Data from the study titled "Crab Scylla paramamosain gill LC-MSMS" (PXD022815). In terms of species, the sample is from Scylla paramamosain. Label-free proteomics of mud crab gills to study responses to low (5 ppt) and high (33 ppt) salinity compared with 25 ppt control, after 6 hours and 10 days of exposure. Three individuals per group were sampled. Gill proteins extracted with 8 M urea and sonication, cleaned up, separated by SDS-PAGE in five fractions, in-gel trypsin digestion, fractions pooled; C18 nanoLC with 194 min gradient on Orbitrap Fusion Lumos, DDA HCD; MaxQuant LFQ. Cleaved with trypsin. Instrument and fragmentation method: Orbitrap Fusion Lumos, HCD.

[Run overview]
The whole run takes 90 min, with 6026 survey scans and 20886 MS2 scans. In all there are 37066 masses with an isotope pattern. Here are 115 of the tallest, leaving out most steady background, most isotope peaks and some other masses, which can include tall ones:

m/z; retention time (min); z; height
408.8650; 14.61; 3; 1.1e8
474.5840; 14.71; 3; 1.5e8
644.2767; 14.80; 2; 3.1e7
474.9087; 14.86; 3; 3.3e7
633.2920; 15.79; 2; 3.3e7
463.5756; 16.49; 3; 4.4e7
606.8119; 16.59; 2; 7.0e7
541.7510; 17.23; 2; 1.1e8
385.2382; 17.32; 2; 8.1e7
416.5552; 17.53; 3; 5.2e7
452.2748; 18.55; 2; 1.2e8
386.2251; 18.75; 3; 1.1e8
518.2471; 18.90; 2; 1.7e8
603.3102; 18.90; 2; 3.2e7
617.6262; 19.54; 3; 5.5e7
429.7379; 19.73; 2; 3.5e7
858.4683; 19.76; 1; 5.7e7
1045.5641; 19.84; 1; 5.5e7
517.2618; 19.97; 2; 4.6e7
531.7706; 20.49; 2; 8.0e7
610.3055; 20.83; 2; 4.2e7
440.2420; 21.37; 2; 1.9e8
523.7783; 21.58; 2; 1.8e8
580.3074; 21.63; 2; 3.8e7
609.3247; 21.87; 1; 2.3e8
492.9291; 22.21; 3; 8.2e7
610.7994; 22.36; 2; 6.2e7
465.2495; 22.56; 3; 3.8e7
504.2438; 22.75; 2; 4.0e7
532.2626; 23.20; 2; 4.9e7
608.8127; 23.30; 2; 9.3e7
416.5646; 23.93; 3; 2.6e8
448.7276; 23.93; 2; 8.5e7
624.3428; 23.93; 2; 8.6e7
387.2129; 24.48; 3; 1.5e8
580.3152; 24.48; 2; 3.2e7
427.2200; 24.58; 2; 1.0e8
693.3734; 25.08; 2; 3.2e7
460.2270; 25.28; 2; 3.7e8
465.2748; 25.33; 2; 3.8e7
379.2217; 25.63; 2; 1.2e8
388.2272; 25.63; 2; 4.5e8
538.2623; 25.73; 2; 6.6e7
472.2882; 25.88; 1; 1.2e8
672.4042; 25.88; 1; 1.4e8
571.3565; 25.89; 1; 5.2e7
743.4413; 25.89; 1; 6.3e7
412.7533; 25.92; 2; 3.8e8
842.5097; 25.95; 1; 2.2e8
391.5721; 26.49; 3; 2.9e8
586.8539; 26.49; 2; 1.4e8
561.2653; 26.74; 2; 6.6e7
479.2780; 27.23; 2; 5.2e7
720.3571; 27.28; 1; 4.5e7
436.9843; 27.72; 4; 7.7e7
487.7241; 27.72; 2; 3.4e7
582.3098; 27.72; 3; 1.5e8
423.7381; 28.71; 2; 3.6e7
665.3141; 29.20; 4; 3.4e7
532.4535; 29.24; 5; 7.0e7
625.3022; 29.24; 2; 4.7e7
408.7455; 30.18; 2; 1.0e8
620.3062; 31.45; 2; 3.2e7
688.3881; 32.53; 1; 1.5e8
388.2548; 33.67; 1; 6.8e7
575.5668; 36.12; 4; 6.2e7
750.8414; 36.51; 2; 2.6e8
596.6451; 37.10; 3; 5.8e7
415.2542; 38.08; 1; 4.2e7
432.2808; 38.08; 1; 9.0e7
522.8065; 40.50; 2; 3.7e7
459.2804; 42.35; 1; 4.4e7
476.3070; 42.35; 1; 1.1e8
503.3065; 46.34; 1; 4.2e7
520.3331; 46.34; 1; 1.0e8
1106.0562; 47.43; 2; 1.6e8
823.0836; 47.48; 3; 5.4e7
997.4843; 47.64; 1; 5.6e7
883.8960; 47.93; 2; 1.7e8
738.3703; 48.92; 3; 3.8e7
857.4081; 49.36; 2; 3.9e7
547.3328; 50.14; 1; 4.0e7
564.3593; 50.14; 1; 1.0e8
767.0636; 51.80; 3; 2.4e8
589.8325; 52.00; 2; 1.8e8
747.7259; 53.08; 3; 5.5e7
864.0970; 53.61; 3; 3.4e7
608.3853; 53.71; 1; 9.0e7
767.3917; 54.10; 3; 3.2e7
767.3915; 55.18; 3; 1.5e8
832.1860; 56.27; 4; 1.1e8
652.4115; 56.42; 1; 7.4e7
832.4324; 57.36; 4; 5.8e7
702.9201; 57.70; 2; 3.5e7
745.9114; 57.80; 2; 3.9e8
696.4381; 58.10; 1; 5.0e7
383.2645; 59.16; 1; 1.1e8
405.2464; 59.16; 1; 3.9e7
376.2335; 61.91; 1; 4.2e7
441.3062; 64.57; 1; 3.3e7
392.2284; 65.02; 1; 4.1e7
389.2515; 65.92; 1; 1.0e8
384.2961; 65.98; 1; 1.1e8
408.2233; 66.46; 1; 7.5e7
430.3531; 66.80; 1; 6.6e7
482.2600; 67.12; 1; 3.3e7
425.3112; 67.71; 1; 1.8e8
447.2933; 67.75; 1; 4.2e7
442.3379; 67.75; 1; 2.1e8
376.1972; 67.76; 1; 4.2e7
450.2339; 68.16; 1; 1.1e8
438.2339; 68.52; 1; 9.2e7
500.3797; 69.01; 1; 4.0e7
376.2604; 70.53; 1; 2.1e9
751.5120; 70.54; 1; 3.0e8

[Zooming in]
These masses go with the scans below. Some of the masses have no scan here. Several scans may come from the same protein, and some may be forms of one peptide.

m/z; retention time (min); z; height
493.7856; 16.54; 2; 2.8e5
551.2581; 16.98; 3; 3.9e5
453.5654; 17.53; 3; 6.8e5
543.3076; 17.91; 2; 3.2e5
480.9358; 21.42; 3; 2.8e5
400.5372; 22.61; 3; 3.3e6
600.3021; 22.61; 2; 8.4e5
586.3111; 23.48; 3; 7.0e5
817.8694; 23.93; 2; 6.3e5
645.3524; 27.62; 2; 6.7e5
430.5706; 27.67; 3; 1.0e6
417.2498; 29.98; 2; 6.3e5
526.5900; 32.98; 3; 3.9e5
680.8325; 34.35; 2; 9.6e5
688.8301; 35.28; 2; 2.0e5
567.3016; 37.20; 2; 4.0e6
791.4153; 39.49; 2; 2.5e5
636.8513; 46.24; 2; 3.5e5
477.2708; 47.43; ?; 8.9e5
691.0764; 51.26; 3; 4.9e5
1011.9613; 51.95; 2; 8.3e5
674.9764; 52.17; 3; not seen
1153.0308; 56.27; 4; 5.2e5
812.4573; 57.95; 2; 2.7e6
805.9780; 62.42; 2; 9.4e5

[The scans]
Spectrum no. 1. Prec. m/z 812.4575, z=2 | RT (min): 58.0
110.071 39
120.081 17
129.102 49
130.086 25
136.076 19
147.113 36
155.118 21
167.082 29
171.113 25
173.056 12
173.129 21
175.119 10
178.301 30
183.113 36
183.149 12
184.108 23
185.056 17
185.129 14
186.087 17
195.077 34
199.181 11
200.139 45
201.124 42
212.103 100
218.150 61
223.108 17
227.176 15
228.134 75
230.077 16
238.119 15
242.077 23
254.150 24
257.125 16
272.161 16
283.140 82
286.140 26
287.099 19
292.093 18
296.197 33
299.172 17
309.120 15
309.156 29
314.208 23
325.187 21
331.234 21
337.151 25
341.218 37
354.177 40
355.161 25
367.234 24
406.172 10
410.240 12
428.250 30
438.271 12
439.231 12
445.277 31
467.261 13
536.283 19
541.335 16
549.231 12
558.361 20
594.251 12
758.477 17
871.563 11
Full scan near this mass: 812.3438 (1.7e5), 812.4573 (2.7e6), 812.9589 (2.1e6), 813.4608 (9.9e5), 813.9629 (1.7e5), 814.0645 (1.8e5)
Top hit: IGDNPNAALSLLNIAK
Probability correct: 0.99
From: Clotting protein (A0A3G1VUM8)
Matched peaks: 129.102 y1-H2O, 130.086 y1-NH3, 147.113 y1, 171.113 b2, 200.139 y2-H2O, 201.124 y2-NH3, 218.150 y2, 254.150 internal ALS-H2O, 257.125 internal NAA, 272.161 internal ALS, 283.140 internal PNA, 286.140 b3, 287.099 internal GDN, 299.172 internal NIA, 314.208 y3-NH3, 331.234 y3, 341.218 internal LLN, 354.177 internal PNAA, 428.250 y4-NH3, 445.277 y4, 467.261 internal PNAAL, 541.335 y5-NH3, 558.361 y5, 594.251 b6-NH3, 758.477 y7, 871.563 y8

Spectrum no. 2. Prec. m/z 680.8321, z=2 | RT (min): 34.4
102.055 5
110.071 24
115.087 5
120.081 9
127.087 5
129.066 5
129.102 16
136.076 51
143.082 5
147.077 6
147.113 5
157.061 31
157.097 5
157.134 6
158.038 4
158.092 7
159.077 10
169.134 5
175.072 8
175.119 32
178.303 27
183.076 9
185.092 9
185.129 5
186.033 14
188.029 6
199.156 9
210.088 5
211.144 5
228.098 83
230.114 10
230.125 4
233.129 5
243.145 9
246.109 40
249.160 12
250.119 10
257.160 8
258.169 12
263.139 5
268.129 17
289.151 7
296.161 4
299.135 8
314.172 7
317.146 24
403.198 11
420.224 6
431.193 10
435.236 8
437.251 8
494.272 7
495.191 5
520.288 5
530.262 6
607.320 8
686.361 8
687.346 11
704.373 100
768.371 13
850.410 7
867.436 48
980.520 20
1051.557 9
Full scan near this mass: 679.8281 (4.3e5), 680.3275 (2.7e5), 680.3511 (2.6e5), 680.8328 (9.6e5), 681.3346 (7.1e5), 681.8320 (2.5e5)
Top hit: SSAALYPSM[Oxidation]YVR
Probability correct: 0.99
From: Hyaluronidase (O3P69_016102, A0AAW0TBH8)
Matched peaks: 136.076 immonium Y, 147.077 a2, 157.061 b2-H2O, 158.092 y1-NH3, 175.072 b2, 175.119 y1, 228.098 b3-H2O, 230.114 internal SAA, 246.109 b3, 257.160 y2-NH3, 289.151 a4, 299.135 b4-H2O, 317.146 b4, 420.224 y3-NH3, 437.251 y3, 495.191 internal YPSM[Oxidation], 520.288 y4-CH4SO, 607.320 y5-CH4SO, 704.373 y6-CH4SO, 768.371 y6, 867.436 y7-CH4SO, 980.520 y8-CH4SO, 1051.557 y9-CH4SO

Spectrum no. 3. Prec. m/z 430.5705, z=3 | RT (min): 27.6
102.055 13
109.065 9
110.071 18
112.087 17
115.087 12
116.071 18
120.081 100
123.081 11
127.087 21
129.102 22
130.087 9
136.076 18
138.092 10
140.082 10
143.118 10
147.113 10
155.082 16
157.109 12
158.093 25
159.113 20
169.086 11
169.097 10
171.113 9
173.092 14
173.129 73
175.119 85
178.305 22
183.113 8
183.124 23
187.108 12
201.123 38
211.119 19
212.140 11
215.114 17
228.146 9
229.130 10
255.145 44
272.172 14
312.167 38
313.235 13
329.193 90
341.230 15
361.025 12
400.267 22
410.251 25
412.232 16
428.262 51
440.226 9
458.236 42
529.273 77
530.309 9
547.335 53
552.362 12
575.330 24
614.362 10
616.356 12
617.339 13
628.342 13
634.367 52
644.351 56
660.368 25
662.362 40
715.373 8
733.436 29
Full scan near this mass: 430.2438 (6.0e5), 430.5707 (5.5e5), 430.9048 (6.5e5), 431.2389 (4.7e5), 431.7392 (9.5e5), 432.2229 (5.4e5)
Top hit: RALSFSVAEGPR
Probability correct: 0.99
From: Clotting protein (A0A3G1VUM8)
Matched peaks: 102.055 immonium E, 112.087 immonium R-NH3, 120.081 immonium F, 127.087 internal GP-CO, 143.118 internal VA-CO, 155.082 internal GP, 157.109 y1-H2O, 158.093 y1-NH3, 159.113 internal SV-CO, 169.097 internal SV-H2O, 171.113 internal VA, 173.129 internal LS-CO, 175.119 y1, 183.113 internal LS-H2O, 187.108 internal SV, 201.123 internal LS, 211.119 b2-NH3, 228.146 b2, 255.145 y2-NH3, 272.172 y2, 312.167 y3-NH3, 313.235 a3, 329.193 y3, 341.230 b3, 400.267 a4, 410.251 b4-H2O, 428.262 b4, 440.226 y4-H2O, 458.236 y4, 529.273 y5, 547.335 a5, 575.330 b5, 628.342 y6, 634.367 a6, 644.351 b6-H2O, 662.362 b6, 715.373 y7

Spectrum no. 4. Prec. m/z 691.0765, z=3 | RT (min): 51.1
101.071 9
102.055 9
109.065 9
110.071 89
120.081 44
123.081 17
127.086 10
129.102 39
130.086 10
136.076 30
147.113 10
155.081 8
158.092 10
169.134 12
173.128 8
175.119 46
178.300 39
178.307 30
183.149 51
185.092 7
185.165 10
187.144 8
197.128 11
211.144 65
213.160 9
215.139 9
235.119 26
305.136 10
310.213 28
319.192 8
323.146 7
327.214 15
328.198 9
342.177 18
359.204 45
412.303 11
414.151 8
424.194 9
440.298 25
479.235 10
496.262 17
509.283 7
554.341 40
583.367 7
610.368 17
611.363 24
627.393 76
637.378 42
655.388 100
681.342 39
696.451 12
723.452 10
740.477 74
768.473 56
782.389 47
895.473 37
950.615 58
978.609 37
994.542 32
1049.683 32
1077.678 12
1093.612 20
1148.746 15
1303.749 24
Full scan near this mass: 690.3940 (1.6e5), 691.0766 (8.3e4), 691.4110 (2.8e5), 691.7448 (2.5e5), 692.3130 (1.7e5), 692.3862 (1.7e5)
Top hit: RGIINTIPLVVLTGQHPSR
Probability correct: 0.99
From: Clotting protein (A0A3G1VUM8)
Matched peaks: 101.071 immonium Q, 110.071 immonium H, 158.092 y1-NH3, 175.119 y1, 183.149 internal IP-CO, 185.092 internal PS, 185.165 internal LV-CO, 187.144 internal TI-CO, 197.128 internal TI-H2O, 211.144 internal IP, 213.160 internal LV, 215.139 internal TI, 235.119 internal HP, 310.213 internal PLV, 319.192 b6-H2O²⁺, 323.146 internal GQH, 327.214 b3, 328.198 b6²⁺, 342.177 y3-NH3, 359.204 y3, 412.303 a4, 424.194 internal TGQH, 440.298 b4, 479.235 y4-NH3, 496.262 y4, 554.341 b5, 627.393 a6, 637.378 b6-H2O, 655.388 b6, 681.342 y6, 740.477 a7, 768.473 b7, 782.389 y7, 895.473 y8, 950.615 a9, 978.609 b9, 994.542 y9, 1049.683 a10, 1077.678 b10, 1093.612 y10, 1303.749 y12

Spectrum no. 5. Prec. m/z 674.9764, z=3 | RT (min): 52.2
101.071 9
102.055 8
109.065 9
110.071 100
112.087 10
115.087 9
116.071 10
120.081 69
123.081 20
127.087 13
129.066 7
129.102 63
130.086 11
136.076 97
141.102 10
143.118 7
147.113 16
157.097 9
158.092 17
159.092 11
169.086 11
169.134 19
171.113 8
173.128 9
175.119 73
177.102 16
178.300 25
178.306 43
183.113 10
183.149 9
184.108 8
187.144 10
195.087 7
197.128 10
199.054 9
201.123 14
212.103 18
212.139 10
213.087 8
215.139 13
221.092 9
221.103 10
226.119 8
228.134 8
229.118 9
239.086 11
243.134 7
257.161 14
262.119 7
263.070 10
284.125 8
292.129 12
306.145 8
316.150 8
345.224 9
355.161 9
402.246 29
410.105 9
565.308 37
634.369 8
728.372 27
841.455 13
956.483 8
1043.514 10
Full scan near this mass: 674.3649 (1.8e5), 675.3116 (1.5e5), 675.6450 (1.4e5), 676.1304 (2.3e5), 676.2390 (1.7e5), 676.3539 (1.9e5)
Top hit: VGDTVDM[Oxidation]M[Oxidation]VSDLYYGAVR
Probability correct: 0.99
From: Clotting protein (A0A3G1VUM8)
Matched peaks: 112.087 immonium R-NH3, 129.102 a2, 136.076 immonium Y, 157.097 b2, 158.092 y1-NH3, 175.119 y1, 228.134 internal GAV, 257.161 y2-NH3, 292.129 internal YGA, 316.150 internal DTV, 345.224 y3, 355.161 b4-H2O, 402.246 y4, 410.105 internal DM[Oxidation]M[Oxidation], 565.308 y5, 728.372 y6, 841.455 y7, 956.483 y8, 1043.514 y9

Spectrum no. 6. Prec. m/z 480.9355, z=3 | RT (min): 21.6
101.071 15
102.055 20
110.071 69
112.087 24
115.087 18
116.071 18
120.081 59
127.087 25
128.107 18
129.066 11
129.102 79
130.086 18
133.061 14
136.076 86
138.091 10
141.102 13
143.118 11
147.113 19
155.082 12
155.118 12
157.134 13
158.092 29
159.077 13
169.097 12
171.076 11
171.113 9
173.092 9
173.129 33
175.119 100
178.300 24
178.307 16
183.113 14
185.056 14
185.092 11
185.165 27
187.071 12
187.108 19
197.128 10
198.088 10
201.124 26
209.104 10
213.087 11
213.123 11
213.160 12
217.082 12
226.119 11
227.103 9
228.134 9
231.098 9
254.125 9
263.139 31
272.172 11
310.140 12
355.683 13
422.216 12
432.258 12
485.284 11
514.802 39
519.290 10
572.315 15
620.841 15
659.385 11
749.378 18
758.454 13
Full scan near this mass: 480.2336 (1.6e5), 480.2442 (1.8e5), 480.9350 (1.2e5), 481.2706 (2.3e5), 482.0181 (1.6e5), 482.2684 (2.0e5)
Top hit: VTPDNRVQVLSGR
Probability correct: 0.99
From: Uncharacterized protein (O3P69_014239, A0AAW0TAL4)
Matched peaks: 101.071 immonium Q, 112.087 immonium R-NH3, 158.092 y1-NH3, 173.129 a2, 175.119 y1, 183.113 b2-H2O, 201.124 b2, 432.258 y4, 514.802 y9²⁺, 572.315 y10²⁺, 620.841 y11²⁺, 659.385 y6, 758.454 y7

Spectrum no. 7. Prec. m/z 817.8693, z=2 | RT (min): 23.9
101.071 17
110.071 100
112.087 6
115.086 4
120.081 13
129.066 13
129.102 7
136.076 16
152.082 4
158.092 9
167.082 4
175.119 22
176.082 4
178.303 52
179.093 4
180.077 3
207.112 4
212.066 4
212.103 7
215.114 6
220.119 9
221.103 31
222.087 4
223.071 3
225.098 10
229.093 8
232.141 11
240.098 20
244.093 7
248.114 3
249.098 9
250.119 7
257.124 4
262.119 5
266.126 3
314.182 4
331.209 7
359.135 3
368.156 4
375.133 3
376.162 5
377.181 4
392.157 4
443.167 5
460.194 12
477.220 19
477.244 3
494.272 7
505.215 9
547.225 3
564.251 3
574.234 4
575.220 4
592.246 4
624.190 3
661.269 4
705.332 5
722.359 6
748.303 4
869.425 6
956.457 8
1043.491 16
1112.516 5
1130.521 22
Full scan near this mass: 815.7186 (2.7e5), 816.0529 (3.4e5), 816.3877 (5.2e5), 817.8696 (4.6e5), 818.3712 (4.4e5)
Top hit: [Gln->pyro-Glu]-QQQHSSSFNNYVGR
Probability correct: 0.99
From: Clotting protein (A0A3G1VUM8)
Matched peaks: 101.071 immonium Q, 110.071 immonium H, 112.087 immonium R-NH3, 120.081 immonium F, 136.076 immonium Y, 158.092 y1-NH3, 175.119 y1, 212.103 a2, 215.114 y2-NH3, 222.087 b2-H2O, 223.071 b2-NH3, 225.098 internal HS, 229.093 internal NN, 232.141 y2, 240.098 b2, 257.124 internal QQ, 262.119 internal FN, 266.126 internal QH, 314.182 y3-NH3, 331.209 y3, 368.156 b3, 376.162 internal FNN, 377.181 internal NYV, 392.157 internal NNY, 477.220 a4, 477.244 y4-NH3, 494.272 y4, 505.215 b4, 564.251 a5, 574.234 b5-H2O, 575.220 b5-NH3, 592.246 b5, 661.269 b6-H2O, 705.332 y6-NH3, 722.359 y6, 748.303 b7-H2O, 869.425 y7, 956.457 y8, 1043.491 y9, 1112.516 y10-H2O, 1130.521 y10

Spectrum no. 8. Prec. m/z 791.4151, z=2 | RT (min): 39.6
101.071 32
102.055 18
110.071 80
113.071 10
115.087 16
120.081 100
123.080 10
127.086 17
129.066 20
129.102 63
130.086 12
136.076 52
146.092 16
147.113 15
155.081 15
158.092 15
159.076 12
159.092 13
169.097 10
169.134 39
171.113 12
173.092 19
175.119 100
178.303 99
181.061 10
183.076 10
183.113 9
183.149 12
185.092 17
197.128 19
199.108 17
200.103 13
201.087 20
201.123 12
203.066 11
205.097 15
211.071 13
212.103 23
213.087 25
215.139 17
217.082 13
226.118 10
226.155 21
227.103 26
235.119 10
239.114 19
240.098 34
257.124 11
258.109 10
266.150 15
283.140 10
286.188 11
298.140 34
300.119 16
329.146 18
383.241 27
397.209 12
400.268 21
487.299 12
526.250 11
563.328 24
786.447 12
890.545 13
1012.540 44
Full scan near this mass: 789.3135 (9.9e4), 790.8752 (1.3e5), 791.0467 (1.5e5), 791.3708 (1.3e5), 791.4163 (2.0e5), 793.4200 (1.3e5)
Top hit: AEQQLPEAVELAQR
Probability correct: 0.90
From: Laminin subunit alpha (O3P69_010835, A0AAW0TGI6)
Matched peaks: 101.071 immonium Q, 102.055 immonium E, 158.092 y1-NH3, 173.092 a2, 175.119 y1, 183.076 b2-H2O, 201.087 b2, 329.146 b3, 487.299 y4, 786.447 y7, 1012.540 y9

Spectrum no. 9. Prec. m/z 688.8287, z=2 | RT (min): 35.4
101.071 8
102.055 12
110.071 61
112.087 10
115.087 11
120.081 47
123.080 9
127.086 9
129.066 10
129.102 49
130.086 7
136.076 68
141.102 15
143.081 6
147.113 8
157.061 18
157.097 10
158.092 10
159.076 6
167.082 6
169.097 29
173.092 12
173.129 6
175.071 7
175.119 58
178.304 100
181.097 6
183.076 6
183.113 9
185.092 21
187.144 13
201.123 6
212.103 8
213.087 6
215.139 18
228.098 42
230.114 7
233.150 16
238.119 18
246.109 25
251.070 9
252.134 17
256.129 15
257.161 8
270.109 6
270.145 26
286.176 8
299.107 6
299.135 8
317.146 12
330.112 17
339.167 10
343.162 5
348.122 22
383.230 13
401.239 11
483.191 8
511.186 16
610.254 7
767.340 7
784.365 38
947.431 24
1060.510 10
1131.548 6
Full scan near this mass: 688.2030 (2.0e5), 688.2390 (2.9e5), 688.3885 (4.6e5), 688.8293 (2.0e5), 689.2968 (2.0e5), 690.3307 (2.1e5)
Compared with scan 2, the neutral mass is about 15.99 Da heavier. The peaks in common include scan 2's b2, b3, b4 and y1. Moved by the same mass: that scan's y6 to 784.365.
Top hit: SSAALYPSM[Dioxidation]YVR
Probability correct: 0.85
From: Hyaluronidase (O3P69_016102, A0AAW0TBH8)
Matched peaks: 112.087 immonium R-NH3, 136.076 immonium Y, 157.061 b2-H2O, 158.092 y1-NH3, 175.071 b2, 175.119 y1, 212.103 internal SAA-H2O, 228.098 b3-H2O, 230.114 internal SAA, 246.109 b3, 257.161 y2-NH3, 299.135 b4-H2O, 317.146 b4, 330.112 internal PSM[Dioxidation]-H2O, 348.122 internal PSM[Dioxidation], 511.186 internal YPSM[Dioxidation], 610.254 internal PSM[Dioxidation]YV, 767.340 y6-NH3, 784.365 y6, 947.431 y7, 1060.510 y8, 1131.548 y9

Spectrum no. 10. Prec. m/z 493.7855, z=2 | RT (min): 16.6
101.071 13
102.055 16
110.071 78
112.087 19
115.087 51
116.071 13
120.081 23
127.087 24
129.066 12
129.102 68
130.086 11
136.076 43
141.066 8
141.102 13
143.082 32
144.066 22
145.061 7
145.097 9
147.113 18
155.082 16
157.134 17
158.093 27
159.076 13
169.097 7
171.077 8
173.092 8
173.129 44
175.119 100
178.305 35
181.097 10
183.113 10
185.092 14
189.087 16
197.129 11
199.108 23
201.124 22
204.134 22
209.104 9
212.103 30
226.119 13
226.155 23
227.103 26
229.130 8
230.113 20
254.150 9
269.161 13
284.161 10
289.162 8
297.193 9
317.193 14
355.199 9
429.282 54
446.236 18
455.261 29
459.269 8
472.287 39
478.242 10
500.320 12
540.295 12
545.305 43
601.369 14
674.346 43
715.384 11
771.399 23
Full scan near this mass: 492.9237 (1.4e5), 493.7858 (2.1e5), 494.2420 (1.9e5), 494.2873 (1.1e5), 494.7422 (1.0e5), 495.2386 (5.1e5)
Top hit: no peptide assigned

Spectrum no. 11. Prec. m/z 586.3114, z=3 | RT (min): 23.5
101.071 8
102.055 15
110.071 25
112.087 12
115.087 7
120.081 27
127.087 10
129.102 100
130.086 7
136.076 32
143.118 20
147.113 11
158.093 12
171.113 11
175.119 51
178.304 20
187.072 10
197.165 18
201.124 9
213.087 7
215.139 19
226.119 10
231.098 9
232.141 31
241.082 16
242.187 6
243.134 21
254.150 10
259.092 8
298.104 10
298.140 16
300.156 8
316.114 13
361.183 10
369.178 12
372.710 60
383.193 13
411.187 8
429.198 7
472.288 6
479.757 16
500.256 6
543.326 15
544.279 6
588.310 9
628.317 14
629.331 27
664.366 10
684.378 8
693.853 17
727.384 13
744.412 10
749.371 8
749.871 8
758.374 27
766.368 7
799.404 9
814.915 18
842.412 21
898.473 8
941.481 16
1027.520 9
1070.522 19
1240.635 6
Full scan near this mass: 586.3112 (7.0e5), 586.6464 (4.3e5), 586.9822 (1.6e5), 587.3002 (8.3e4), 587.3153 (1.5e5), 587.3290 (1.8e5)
Top hit: KLEEGIEVDVQREGR
Probability correct: 0.99
From: Clotting protein (A0A3G1VUM8)
Matched peaks: 101.071 immonium Q, 102.055 immonium E, 112.087 immonium R-NH3, 143.118 internal GI-CO, 158.093 y1-NH3, 171.113 internal GI, 175.119 y1, 187.072 internal EG, 215.139 internal LE-CO, 231.098 internal EE-CO, 232.141 y2, 241.082 internal EE-H2O, 242.187 b2, 243.134 internal LE, 259.092 internal EE, 298.104 internal EEG-H2O, 300.156 internal EGI, 316.114 internal EEG, 361.183 y3, 372.710 y6²⁺, 429.198 internal LEEG, 479.757 y8²⁺, 500.256 y4-NH3, 544.279 y9²⁺, 628.317 y5-NH3, 629.331 y11²⁺, 693.853 y12²⁺, 727.384 y6-NH3, 744.412 y6, 749.371 y13-H2O²⁺, 749.871 y13-H2O²⁺ isotope, 758.374 y13²⁺, 814.915 y14²⁺, 842.412 y7-NH3, 941.481 y8-NH3, 1070.522 y9-NH3, 1240.635 b11

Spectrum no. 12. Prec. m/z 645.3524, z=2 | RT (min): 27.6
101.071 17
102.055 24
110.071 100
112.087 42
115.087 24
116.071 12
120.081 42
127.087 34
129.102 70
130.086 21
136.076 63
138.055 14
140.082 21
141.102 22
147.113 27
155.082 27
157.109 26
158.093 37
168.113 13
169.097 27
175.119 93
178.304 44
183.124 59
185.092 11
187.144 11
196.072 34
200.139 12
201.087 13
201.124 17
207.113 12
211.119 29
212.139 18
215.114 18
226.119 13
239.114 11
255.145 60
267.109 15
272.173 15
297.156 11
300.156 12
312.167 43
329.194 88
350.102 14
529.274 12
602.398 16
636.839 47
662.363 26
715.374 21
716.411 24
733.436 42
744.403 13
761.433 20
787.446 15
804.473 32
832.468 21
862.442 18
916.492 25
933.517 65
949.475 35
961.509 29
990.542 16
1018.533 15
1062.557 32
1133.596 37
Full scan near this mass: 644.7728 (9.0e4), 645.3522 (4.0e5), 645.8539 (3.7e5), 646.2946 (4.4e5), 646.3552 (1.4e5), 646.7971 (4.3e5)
Same neutral mass as scan 3, at another charge and at about the same time. Recurring here: scan 3's b6, y1, y2, y3, y5 and y7.
Top hit: RALSFSVAEGPR
Probability correct: 0.99
From: Clotting protein (A0A3G1VUM8)
Matched peaks: 102.055 immonium E, 112.087 immonium R-NH3, 120.081 immonium F, 157.109 y1-H2O, 158.093 y1-NH3, 175.119 y1, 211.119 b2-NH3, 255.145 y2-NH3, 272.173 y2, 300.156 internal VAE, 312.167 y3-NH3, 329.194 y3, 529.274 y5, 636.839 precursor-NH3²⁺, 662.363 b6, 715.374 y7, 733.436 a7, 744.403 b7-NH3, 761.433 b7, 804.473 a8, 832.468 b8, 862.442 y8, 933.517 a9, 949.475 y9, 961.509 b9, 990.542 a10, 1018.533 b10, 1062.557 y10, 1133.596 y11

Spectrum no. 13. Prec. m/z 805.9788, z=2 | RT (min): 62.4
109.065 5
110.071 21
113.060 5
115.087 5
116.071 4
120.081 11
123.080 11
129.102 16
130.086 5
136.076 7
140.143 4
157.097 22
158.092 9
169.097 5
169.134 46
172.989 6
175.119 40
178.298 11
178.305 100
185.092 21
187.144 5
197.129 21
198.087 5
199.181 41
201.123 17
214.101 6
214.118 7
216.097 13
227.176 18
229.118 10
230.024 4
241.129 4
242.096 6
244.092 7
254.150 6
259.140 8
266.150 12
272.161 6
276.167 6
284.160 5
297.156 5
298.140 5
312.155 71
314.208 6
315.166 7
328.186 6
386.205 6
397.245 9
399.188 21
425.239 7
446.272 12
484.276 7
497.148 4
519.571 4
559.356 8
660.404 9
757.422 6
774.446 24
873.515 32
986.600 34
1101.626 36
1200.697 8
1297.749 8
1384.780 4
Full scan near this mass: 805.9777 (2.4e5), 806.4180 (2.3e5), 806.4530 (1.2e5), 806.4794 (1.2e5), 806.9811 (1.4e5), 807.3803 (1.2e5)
Top hit: LLSPVDIVNTLGLTR
Probability correct: 0.99
From: Hyaluronidase (O3P69_016102, A0AAW0TBH8)
Matched peaks: 158.092 y1-NH3, 175.119 y1, 199.181 a2, 227.176 b2, 254.150 internal TLG-H2O, 259.140 y2-NH3, 266.150 internal SPV-H2O, 272.161 internal TLG, 276.167 y2, 284.160 internal SPV, 297.156 internal VNT-H2O, 312.155 internal PVD, 314.208 b3, 315.166 internal VNT, 328.186 internal VDI, 386.205 internal NTLG, 397.245 internal LSPV, 399.188 internal SPVD, 425.239 internal PVDI, 446.272 y4, 559.356 y5, 660.404 y6, 757.422 y7-NH3, 774.446 y7, 873.515 y8, 986.600 y9, 1101.626 y10, 1200.697 y11, 1297.749 y12, 1384.780 y13

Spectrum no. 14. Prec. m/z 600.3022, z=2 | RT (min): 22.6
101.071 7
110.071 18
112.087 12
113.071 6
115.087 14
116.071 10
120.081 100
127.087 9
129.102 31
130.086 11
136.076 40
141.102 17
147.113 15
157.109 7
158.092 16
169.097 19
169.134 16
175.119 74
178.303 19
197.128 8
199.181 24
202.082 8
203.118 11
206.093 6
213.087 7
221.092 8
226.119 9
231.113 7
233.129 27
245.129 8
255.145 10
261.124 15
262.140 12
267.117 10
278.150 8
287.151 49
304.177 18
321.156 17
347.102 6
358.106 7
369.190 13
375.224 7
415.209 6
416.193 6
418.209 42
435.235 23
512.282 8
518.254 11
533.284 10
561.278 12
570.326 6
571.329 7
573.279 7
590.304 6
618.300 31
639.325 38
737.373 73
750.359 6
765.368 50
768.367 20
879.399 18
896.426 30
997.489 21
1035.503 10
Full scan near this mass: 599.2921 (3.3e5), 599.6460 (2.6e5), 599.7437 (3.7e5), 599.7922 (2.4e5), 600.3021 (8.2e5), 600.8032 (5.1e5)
Top hit: FRQEGFPYR
Probability correct: 0.99
From: Clotting protein (A0A3G1VUM8)
Matched peaks: 101.071 immonium Q, 112.087 immonium R-NH3, 120.081 immonium F, 136.076 immonium Y, 157.109 y1-H2O, 158.092 y1-NH3, 175.119 y1, 233.129 internal PY-CO, 245.129 internal FP, 261.124 internal PY, 287.151 b2-NH3, 304.177 b2, 321.156 y2-NH3, 415.209 b3-NH3, 418.209 y3-NH3, 435.235 y3, 518.254 y8-NH3²⁺, 533.284 a4, 561.278 b4, 590.304 a5, 618.300 b5, 639.325 y5, 737.373 a6, 750.359 y6-H2O, 765.368 b6, 768.367 y6, 879.399 y7-NH3, 896.426 y7, 1035.503 y8-NH3

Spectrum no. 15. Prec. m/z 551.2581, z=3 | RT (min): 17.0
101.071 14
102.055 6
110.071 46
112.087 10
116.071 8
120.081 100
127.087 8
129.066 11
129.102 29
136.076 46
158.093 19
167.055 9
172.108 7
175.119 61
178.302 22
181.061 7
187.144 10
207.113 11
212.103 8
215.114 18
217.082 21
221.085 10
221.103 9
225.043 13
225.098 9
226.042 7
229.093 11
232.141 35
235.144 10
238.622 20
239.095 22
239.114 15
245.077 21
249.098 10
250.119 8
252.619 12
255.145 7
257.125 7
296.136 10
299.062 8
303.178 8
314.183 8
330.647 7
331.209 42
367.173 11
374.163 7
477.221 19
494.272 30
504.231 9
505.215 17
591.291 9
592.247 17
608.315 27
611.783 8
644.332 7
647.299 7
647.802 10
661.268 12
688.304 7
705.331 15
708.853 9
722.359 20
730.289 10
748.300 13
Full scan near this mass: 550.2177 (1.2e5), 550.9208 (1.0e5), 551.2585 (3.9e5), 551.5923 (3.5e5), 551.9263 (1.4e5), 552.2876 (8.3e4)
Compared with scan 7, the neutral mass is about 17.03 Da heavier. Shared peaks include that scan's y1, y2, y3, y4 and y6. Moved by the same mass: scan 7's b2 to 257.125.
Top hit: QQQHSSSFNNYVGR
Probability correct: 0.99
From: Clotting protein (A0A3G1VUM8)
Matched peaks: 101.071 a1, 110.071 immonium H, 112.087 immonium R-NH3, 120.081 immonium F, 136.076 immonium Y, 158.093 y1-NH3, 175.119 y1, 215.114 y2-NH3, 225.098 internal HS, 229.093 internal NN, 232.141 y2, 239.114 b2-H2O, 252.619 b4-H2O²⁺, 257.125 b2, 296.136 b5-H2O²⁺, 314.183 y3-NH3, 331.209 y3, 367.173 b3-H2O, 494.272 y4, 504.231 b4-H2O, 505.215 b4-NH3, 591.291 y5-NH3, 592.247 b5-NH3, 608.315 y5, 705.331 y6-NH3, 722.359 y6

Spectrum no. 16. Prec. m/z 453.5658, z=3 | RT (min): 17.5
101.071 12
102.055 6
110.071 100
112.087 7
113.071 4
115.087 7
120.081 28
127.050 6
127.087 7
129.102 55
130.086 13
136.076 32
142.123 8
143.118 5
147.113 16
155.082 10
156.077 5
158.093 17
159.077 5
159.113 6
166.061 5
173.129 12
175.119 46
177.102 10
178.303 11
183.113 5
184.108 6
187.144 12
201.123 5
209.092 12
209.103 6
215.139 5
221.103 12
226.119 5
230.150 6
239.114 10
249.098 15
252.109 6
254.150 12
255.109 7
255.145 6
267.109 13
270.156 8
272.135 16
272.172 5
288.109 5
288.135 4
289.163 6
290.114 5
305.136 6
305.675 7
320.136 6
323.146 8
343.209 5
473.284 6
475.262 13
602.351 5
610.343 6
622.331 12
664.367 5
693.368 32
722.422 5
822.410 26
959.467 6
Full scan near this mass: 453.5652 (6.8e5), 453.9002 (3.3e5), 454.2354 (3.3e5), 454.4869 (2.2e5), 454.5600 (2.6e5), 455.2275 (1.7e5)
Top hit: ITGQHEAFSVNR
Probability correct: 0.99
From: Laminin subunit alpha (O3P69_010835, A0AAW0TGI6)
Matched peaks: 101.071 immonium Q, 102.055 immonium E, 110.071 immonium H, 112.087 immonium R-NH3, 120.081 immonium F, 158.093 y1-NH3, 159.077 internal TG, 175.119 y1, 187.144 a2, 215.139 b2, 239.114 internal HE-CO, 249.098 internal HE-H2O, 254.150 b3-H2O, 267.109 internal HE, 272.135 y2-NH3, 289.163 y2, 323.146 internal GQH, 475.262 y4, 622.331 y5, 693.368 y6, 822.410 y7, 959.467 y8

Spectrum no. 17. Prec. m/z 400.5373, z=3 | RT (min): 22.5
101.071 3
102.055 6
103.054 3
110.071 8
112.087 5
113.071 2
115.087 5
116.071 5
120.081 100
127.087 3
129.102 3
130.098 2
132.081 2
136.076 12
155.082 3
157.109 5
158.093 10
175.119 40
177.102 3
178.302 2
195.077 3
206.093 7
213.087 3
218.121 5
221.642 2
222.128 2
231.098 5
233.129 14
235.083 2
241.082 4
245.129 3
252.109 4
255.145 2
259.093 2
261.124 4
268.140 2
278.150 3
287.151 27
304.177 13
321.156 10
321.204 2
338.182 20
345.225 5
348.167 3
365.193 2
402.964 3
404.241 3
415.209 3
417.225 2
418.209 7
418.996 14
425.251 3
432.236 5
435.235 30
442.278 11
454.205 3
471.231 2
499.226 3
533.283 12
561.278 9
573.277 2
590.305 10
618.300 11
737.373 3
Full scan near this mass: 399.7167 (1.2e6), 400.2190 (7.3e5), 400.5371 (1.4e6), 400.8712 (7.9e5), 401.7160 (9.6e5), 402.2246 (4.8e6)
The same neutral mass as scan 14, at another charge and at about the same time. Shared peaks include that scan's b2, b4, b5, y1 and y3.
Top hit: FRQEGFPYR
Probability correct: 0.99
From: Clotting protein (A0A3G1VUM8)
Matched peaks: 101.071 immonium Q, 102.055 immonium E, 112.087 immonium R-NH3, 120.081 immonium F, 136.076 immonium Y, 157.109 y1-H2O, 158.093 y1-NH3, 175.119 y1, 218.121 y3²⁺, 233.129 internal PY-CO, 245.129 internal FP, 261.124 internal PY, 287.151 b2-NH3, 304.177 b2, 321.156 y2-NH3, 338.182 y2, 404.241 a3, 415.209 b3-NH3, 417.225 y3-H2O, 418.209 y3-NH3, 432.236 b3, 435.235 y3, 471.231 internal RQEG, 533.283 a4, 561.278 b4, 590.305 a5, 618.300 b5

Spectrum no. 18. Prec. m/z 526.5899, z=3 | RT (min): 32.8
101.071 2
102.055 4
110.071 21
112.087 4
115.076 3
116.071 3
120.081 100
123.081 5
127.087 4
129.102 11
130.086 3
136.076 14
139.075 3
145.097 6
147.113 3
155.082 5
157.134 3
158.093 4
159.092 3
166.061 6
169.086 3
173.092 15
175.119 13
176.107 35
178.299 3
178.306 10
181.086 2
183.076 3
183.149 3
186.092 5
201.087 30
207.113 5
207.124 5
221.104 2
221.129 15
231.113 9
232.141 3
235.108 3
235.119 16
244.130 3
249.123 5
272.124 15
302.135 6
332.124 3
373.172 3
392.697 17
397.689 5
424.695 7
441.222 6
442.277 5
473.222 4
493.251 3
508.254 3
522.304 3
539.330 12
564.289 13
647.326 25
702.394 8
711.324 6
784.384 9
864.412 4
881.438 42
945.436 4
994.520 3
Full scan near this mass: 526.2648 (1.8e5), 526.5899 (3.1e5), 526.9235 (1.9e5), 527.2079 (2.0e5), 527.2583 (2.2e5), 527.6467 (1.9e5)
Top hit: FTAEALPHM[Oxidation]ANFGR
Probability correct: 0.75
Matched peaks: 102.055 immonium E, 110.071 immonium H, 112.087 immonium R-NH3, 120.081 immonium F, 158.093 y1-NH3, 175.119 y1, 221.129 a2, 231.113 b2-H2O, 232.141 y2, 249.123 b2, 272.124 internal AEA, 302.135 internal TAE, 373.172 internal TAEA, 392.697 y7-CH4SO²⁺, 424.695 y7²⁺, 441.222 y8-CH4SO²⁺, 473.222 y8²⁺, 493.251 y4, 564.289 y5, 647.326 y6-CH4SO, 711.324 y6, 784.384 y7-CH4SO, 881.438 y8-CH4SO, 945.436 y8, 994.520 y9-CH4SO

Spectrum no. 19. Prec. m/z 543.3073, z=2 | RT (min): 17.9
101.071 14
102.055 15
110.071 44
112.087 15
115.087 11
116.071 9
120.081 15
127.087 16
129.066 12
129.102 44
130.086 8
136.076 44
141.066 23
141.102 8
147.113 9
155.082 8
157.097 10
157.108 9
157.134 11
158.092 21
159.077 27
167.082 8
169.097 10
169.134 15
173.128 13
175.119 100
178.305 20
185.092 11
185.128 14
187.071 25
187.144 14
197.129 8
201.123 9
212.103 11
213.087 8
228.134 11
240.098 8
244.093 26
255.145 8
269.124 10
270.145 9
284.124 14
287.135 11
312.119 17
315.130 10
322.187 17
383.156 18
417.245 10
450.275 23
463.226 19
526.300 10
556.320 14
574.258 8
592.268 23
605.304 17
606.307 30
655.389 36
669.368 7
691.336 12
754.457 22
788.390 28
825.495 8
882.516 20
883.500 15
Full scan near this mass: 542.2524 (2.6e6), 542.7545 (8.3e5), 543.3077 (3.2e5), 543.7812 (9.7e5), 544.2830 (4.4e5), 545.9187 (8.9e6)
Top hit: GEGAVVRLER
Probability correct: 0.98
From: Clotting protein (A0A3G1VUM8)
Matched peaks: 102.055 immonium E, 112.087 immonium R-NH3, 157.108 y1-H2O, 158.092 y1-NH3, 159.077 a2, 175.119 y1, 187.071 b2, 228.134 internal GAV, 244.093 b3, 287.135 y2-NH3, 315.130 b4, 417.245 y3, 450.275 y8²⁺, 556.320 y4-NH3, 655.389 y5-NH3, 669.368 b7, 754.457 y6-NH3, 825.495 y7-NH3, 882.516 y8-NH3

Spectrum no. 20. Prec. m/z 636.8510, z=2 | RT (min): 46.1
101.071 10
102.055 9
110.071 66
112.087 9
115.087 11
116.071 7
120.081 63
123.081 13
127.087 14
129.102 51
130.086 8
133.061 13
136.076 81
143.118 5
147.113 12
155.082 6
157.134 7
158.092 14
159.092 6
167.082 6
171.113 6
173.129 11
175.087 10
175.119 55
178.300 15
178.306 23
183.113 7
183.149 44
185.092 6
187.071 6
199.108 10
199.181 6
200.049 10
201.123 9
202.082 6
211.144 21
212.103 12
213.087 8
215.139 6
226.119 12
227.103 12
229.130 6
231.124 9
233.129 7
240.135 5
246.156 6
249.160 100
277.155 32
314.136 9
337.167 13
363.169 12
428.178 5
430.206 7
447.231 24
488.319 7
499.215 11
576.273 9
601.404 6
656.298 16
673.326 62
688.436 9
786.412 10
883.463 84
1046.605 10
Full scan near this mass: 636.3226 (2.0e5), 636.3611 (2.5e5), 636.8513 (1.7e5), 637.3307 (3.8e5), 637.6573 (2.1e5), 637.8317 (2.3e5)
Top hit: IYIPLPESNAR
Probability correct: 0.99
From: vesicle-fusing ATPase (O3P69_018803, A0AAW0STN2)
Matched peaks: 102.055 immonium E, 112.087 immonium R-NH3, 136.076 immonium Y, 158.092 y1-NH3, 175.119 y1, 183.149 internal IP-CO, 199.108 internal PE-CO, 202.082 internal SN, 211.144 internal IP, 227.103 internal PE, 229.130 y2-NH3, 246.156 y2, 249.160 a2, 277.155 b2, 314.136 internal PES, 337.167 y6²⁺, 428.178 internal PESN, 430.206 y4-NH3, 447.231 y4, 499.215 internal PESNA, 576.273 y5, 656.298 y6-NH3, 673.326 y6, 786.412 y7, 883.463 y8

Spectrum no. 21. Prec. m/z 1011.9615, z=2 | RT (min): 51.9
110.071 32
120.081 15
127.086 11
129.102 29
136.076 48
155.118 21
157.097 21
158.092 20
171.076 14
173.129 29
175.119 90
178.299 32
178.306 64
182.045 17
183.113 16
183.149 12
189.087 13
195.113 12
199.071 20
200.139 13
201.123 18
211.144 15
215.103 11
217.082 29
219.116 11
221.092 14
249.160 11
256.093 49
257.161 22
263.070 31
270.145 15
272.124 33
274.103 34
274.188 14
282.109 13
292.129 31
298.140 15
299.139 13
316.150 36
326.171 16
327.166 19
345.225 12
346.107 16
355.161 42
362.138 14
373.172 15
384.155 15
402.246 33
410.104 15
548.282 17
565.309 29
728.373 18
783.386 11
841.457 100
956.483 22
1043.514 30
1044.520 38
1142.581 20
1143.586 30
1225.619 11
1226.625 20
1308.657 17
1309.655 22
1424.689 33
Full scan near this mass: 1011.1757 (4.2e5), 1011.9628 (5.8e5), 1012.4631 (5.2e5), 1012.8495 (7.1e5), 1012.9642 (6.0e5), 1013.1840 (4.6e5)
Same neutral mass as scan 5, in a different charge state and at about the same time. Shared peaks include that scan's y1, y3, y4, y5, y6, y7, y8 and y9.
Top hit: VGDTVDM[Oxidation]M[Oxidation]VSDLYYGAVR
Probability correct: 0.99
From: Clotting protein (A0A3G1VUM8)
Matched peaks: 129.102 a2, 136.076 immonium Y, 157.097 b2, 158.092 y1-NH3, 175.119 y1, 256.093 internal GDT-H2O, 257.161 y2-NH3, 272.124 b3, 274.103 internal GDT, 274.188 y2, 292.129 internal YGA, 298.140 internal DTV-H2O, 316.150 internal DTV, 345.225 y3, 355.161 b4-H2O, 362.138 internal VDM[Oxidation], 373.172 b4, 384.155 internal YYG, 402.246 y4, 410.104 internal DM[Oxidation]M[Oxidation], 548.282 y5-NH3, 565.309 y5, 728.373 y6, 841.457 y7, 956.483 y8, 1043.514 y9, 1044.520 y9 isotope, 1142.581 y10, 1225.619 y11-CH4SO

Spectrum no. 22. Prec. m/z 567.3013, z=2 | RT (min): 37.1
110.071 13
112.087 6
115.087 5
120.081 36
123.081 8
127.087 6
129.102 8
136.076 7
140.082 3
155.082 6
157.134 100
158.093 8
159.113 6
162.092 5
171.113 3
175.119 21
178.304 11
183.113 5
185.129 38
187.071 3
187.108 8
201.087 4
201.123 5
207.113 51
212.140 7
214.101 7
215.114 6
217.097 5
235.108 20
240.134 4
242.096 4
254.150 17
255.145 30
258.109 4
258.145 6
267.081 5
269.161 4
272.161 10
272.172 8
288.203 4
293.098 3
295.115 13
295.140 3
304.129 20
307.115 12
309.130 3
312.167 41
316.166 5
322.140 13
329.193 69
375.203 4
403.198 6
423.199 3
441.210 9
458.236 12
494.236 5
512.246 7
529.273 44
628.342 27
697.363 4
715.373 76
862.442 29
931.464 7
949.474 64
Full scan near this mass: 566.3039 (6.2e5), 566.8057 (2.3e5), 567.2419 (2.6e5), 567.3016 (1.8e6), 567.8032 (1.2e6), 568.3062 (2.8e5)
Compared with scan 3, the neutral mass is about 156.10 Da lighter. Shared peaks include scan 3's y1, y2, y3, y4, y5, y6 and y7. Shifted by that mass: that scan's b3 to 185.129 (b2 here), b4 to 272.161 (b3 here).
Top hit: ALSFSVAEGPR
Probability correct: 0.99
From: Clotting protein (A0A3G1VUM8)
Matched peaks: 112.087 immonium R-NH3, 120.081 immonium F, 127.087 internal GP-CO, 155.082 internal GP, 157.134 a2, 158.093 y1-NH3, 159.113 internal SV-CO, 171.113 internal VA, 175.119 y1, 183.113 internal LS-H2O, 185.129 b2, 187.071 internal EG, 187.108 internal SV, 201.087 internal AE, 201.123 internal LS, 207.113 internal SF-CO, 217.097 internal SF-H2O, 235.108 internal SF, 240.134 internal SVA-H2O, 254.150 b3-H2O, 255.145 y2-NH3, 258.109 internal AEG, 258.145 internal SVA, 272.161 b3, 272.172 y2, 304.129 internal SFS-H2O, 312.167 y3-NH3, 322.140 internal SFS, 329.193 y3, 441.210 y4-NH3, 458.236 y4, 512.246 y5-NH3, 529.273 y5, 628.342 y6, 697.363 y7-H2O, 715.373 y7, 931.464 y9-H2O, 949.474 y9

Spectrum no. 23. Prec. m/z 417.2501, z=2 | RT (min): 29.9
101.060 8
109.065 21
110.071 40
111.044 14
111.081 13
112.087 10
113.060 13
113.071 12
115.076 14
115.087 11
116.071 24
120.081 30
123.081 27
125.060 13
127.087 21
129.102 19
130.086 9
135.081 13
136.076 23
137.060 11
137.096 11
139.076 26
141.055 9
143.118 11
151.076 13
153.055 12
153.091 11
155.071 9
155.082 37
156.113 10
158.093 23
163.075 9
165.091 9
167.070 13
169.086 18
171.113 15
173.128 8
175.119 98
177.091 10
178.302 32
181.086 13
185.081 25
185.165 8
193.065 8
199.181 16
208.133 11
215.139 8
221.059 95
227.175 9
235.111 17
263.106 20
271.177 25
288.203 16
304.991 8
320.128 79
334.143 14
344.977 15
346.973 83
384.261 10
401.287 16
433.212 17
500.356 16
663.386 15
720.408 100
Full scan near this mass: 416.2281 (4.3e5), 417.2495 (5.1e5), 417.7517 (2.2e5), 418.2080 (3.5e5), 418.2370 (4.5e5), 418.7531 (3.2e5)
Top hit: IGM[Dioxidation]VLIR
Probability correct: 0.90
From: Clotting protein (A0A3G1VUM8)
Matched peaks: 112.087 immonium R-NH3, 143.118 a2, 158.093 y1-NH3, 171.113 b2, 175.119 y1, 271.177 y2-NH3, 288.203 y2, 320.128 internal GM[Dioxidation]V, 334.143 b3, 384.261 y3-NH3, 401.287 y3, 433.212 b4, 500.356 y4, 663.386 y5, 720.408 y6

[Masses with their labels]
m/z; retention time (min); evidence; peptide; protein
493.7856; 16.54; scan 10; unlabelled; -
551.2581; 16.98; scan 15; QQQHSSSFNNYVGR; Clotting protein (A0A3G1VUM8)
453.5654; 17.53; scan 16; ITGQHEAFSVNR; Laminin subunit alpha (A0AAW0TGI6)
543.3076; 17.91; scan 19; GEGAVVRLER; Clotting protein (A0A3G1VUM8)
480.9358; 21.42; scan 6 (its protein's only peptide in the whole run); VTPDNRVQVLSGR; Uncharacterized protein (A0AAW0TAL4) (rests on one peptide)
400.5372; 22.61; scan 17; FRQEGFPYR; Clotting protein (A0A3G1VUM8)
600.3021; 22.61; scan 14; FRQEGFPYR; Clotting protein (A0A3G1VUM8)
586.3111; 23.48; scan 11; KLEEGIEVDVQREGR; Clotting protein (A0A3G1VUM8)
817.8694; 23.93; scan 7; [Gln->pyro-Glu]-QQQHSSSFNNYVGR; Clotting protein (A0A3G1VUM8)
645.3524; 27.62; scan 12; RALSFSVAEGPR; Clotting protein (A0A3G1VUM8)
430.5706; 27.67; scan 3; RALSFSVAEGPR; Clotting protein (A0A3G1VUM8)
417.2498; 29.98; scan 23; IGM[Dioxidation]VLIR; Clotting protein (A0A3G1VUM8)
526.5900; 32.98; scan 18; FTAEALPHM[Oxidation]ANFGR (uncertain); -
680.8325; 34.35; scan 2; SSAALYPSM[Oxidation]YVR; Hyaluronidase (A0AAW0TBH8)
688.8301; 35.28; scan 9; SSAALYPSM[Dioxidation]YVR; Hyaluronidase (A0AAW0TBH8)
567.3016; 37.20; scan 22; ALSFSVAEGPR; Clotting protein (A0A3G1VUM8)
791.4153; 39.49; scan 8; AEQQLPEAVELAQR; Laminin subunit alpha (A0AAW0TGI6)
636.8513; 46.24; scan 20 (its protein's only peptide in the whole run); IYIPLPESNAR; vesicle-fusing ATPase (A0AAW0STN2) (rests on one peptide)
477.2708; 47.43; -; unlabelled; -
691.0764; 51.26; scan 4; RGIINTIPLVVLTGQHPSR; Clotting protein (A0A3G1VUM8)
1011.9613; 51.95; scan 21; VGDTVDM[Oxidation]M[Oxidation]VSDLYYGAVR; Clotting protein (A0A3G1VUM8)
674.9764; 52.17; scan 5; VGDTVDM[Oxidation]M[Oxidation]VSDLYYGAVR; Clotting protein (A0A3G1VUM8)
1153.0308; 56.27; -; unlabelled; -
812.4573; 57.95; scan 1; IGDNPNAALSLLNIAK; Clotting protein (A0A3G1VUM8)
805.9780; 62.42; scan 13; LLSPVDIVNTLGLTR; Hyaluronidase (A0AAW0TBH8)

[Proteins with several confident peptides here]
- Scans 1, 3, 4, 5, 7, 11, 12, 14, 15, 17, 19, 21, 22 and 23: 10 peptides of Clotting protein (A0A3G1VUM8). These scans cover residues 84-92, 132-150, 184-198, 281-290, 338-349, 486-501, 1109-1122 and 1466-1490 of its 1537 residues.
- Scans 2, 9 and 13: 2 peptides of Hyaluronidase (O3P69_016102, A0AAW0TBH8). These scans cover residues 316-327 and 375-389 of its 478 residues.
- Scans 8 and 16: 2 peptides of Laminin subunit alpha (O3P69_010835, A0AAW0TGI6). These scans cover residues 2638-2651 and 3499-3510 of its 3695 residues.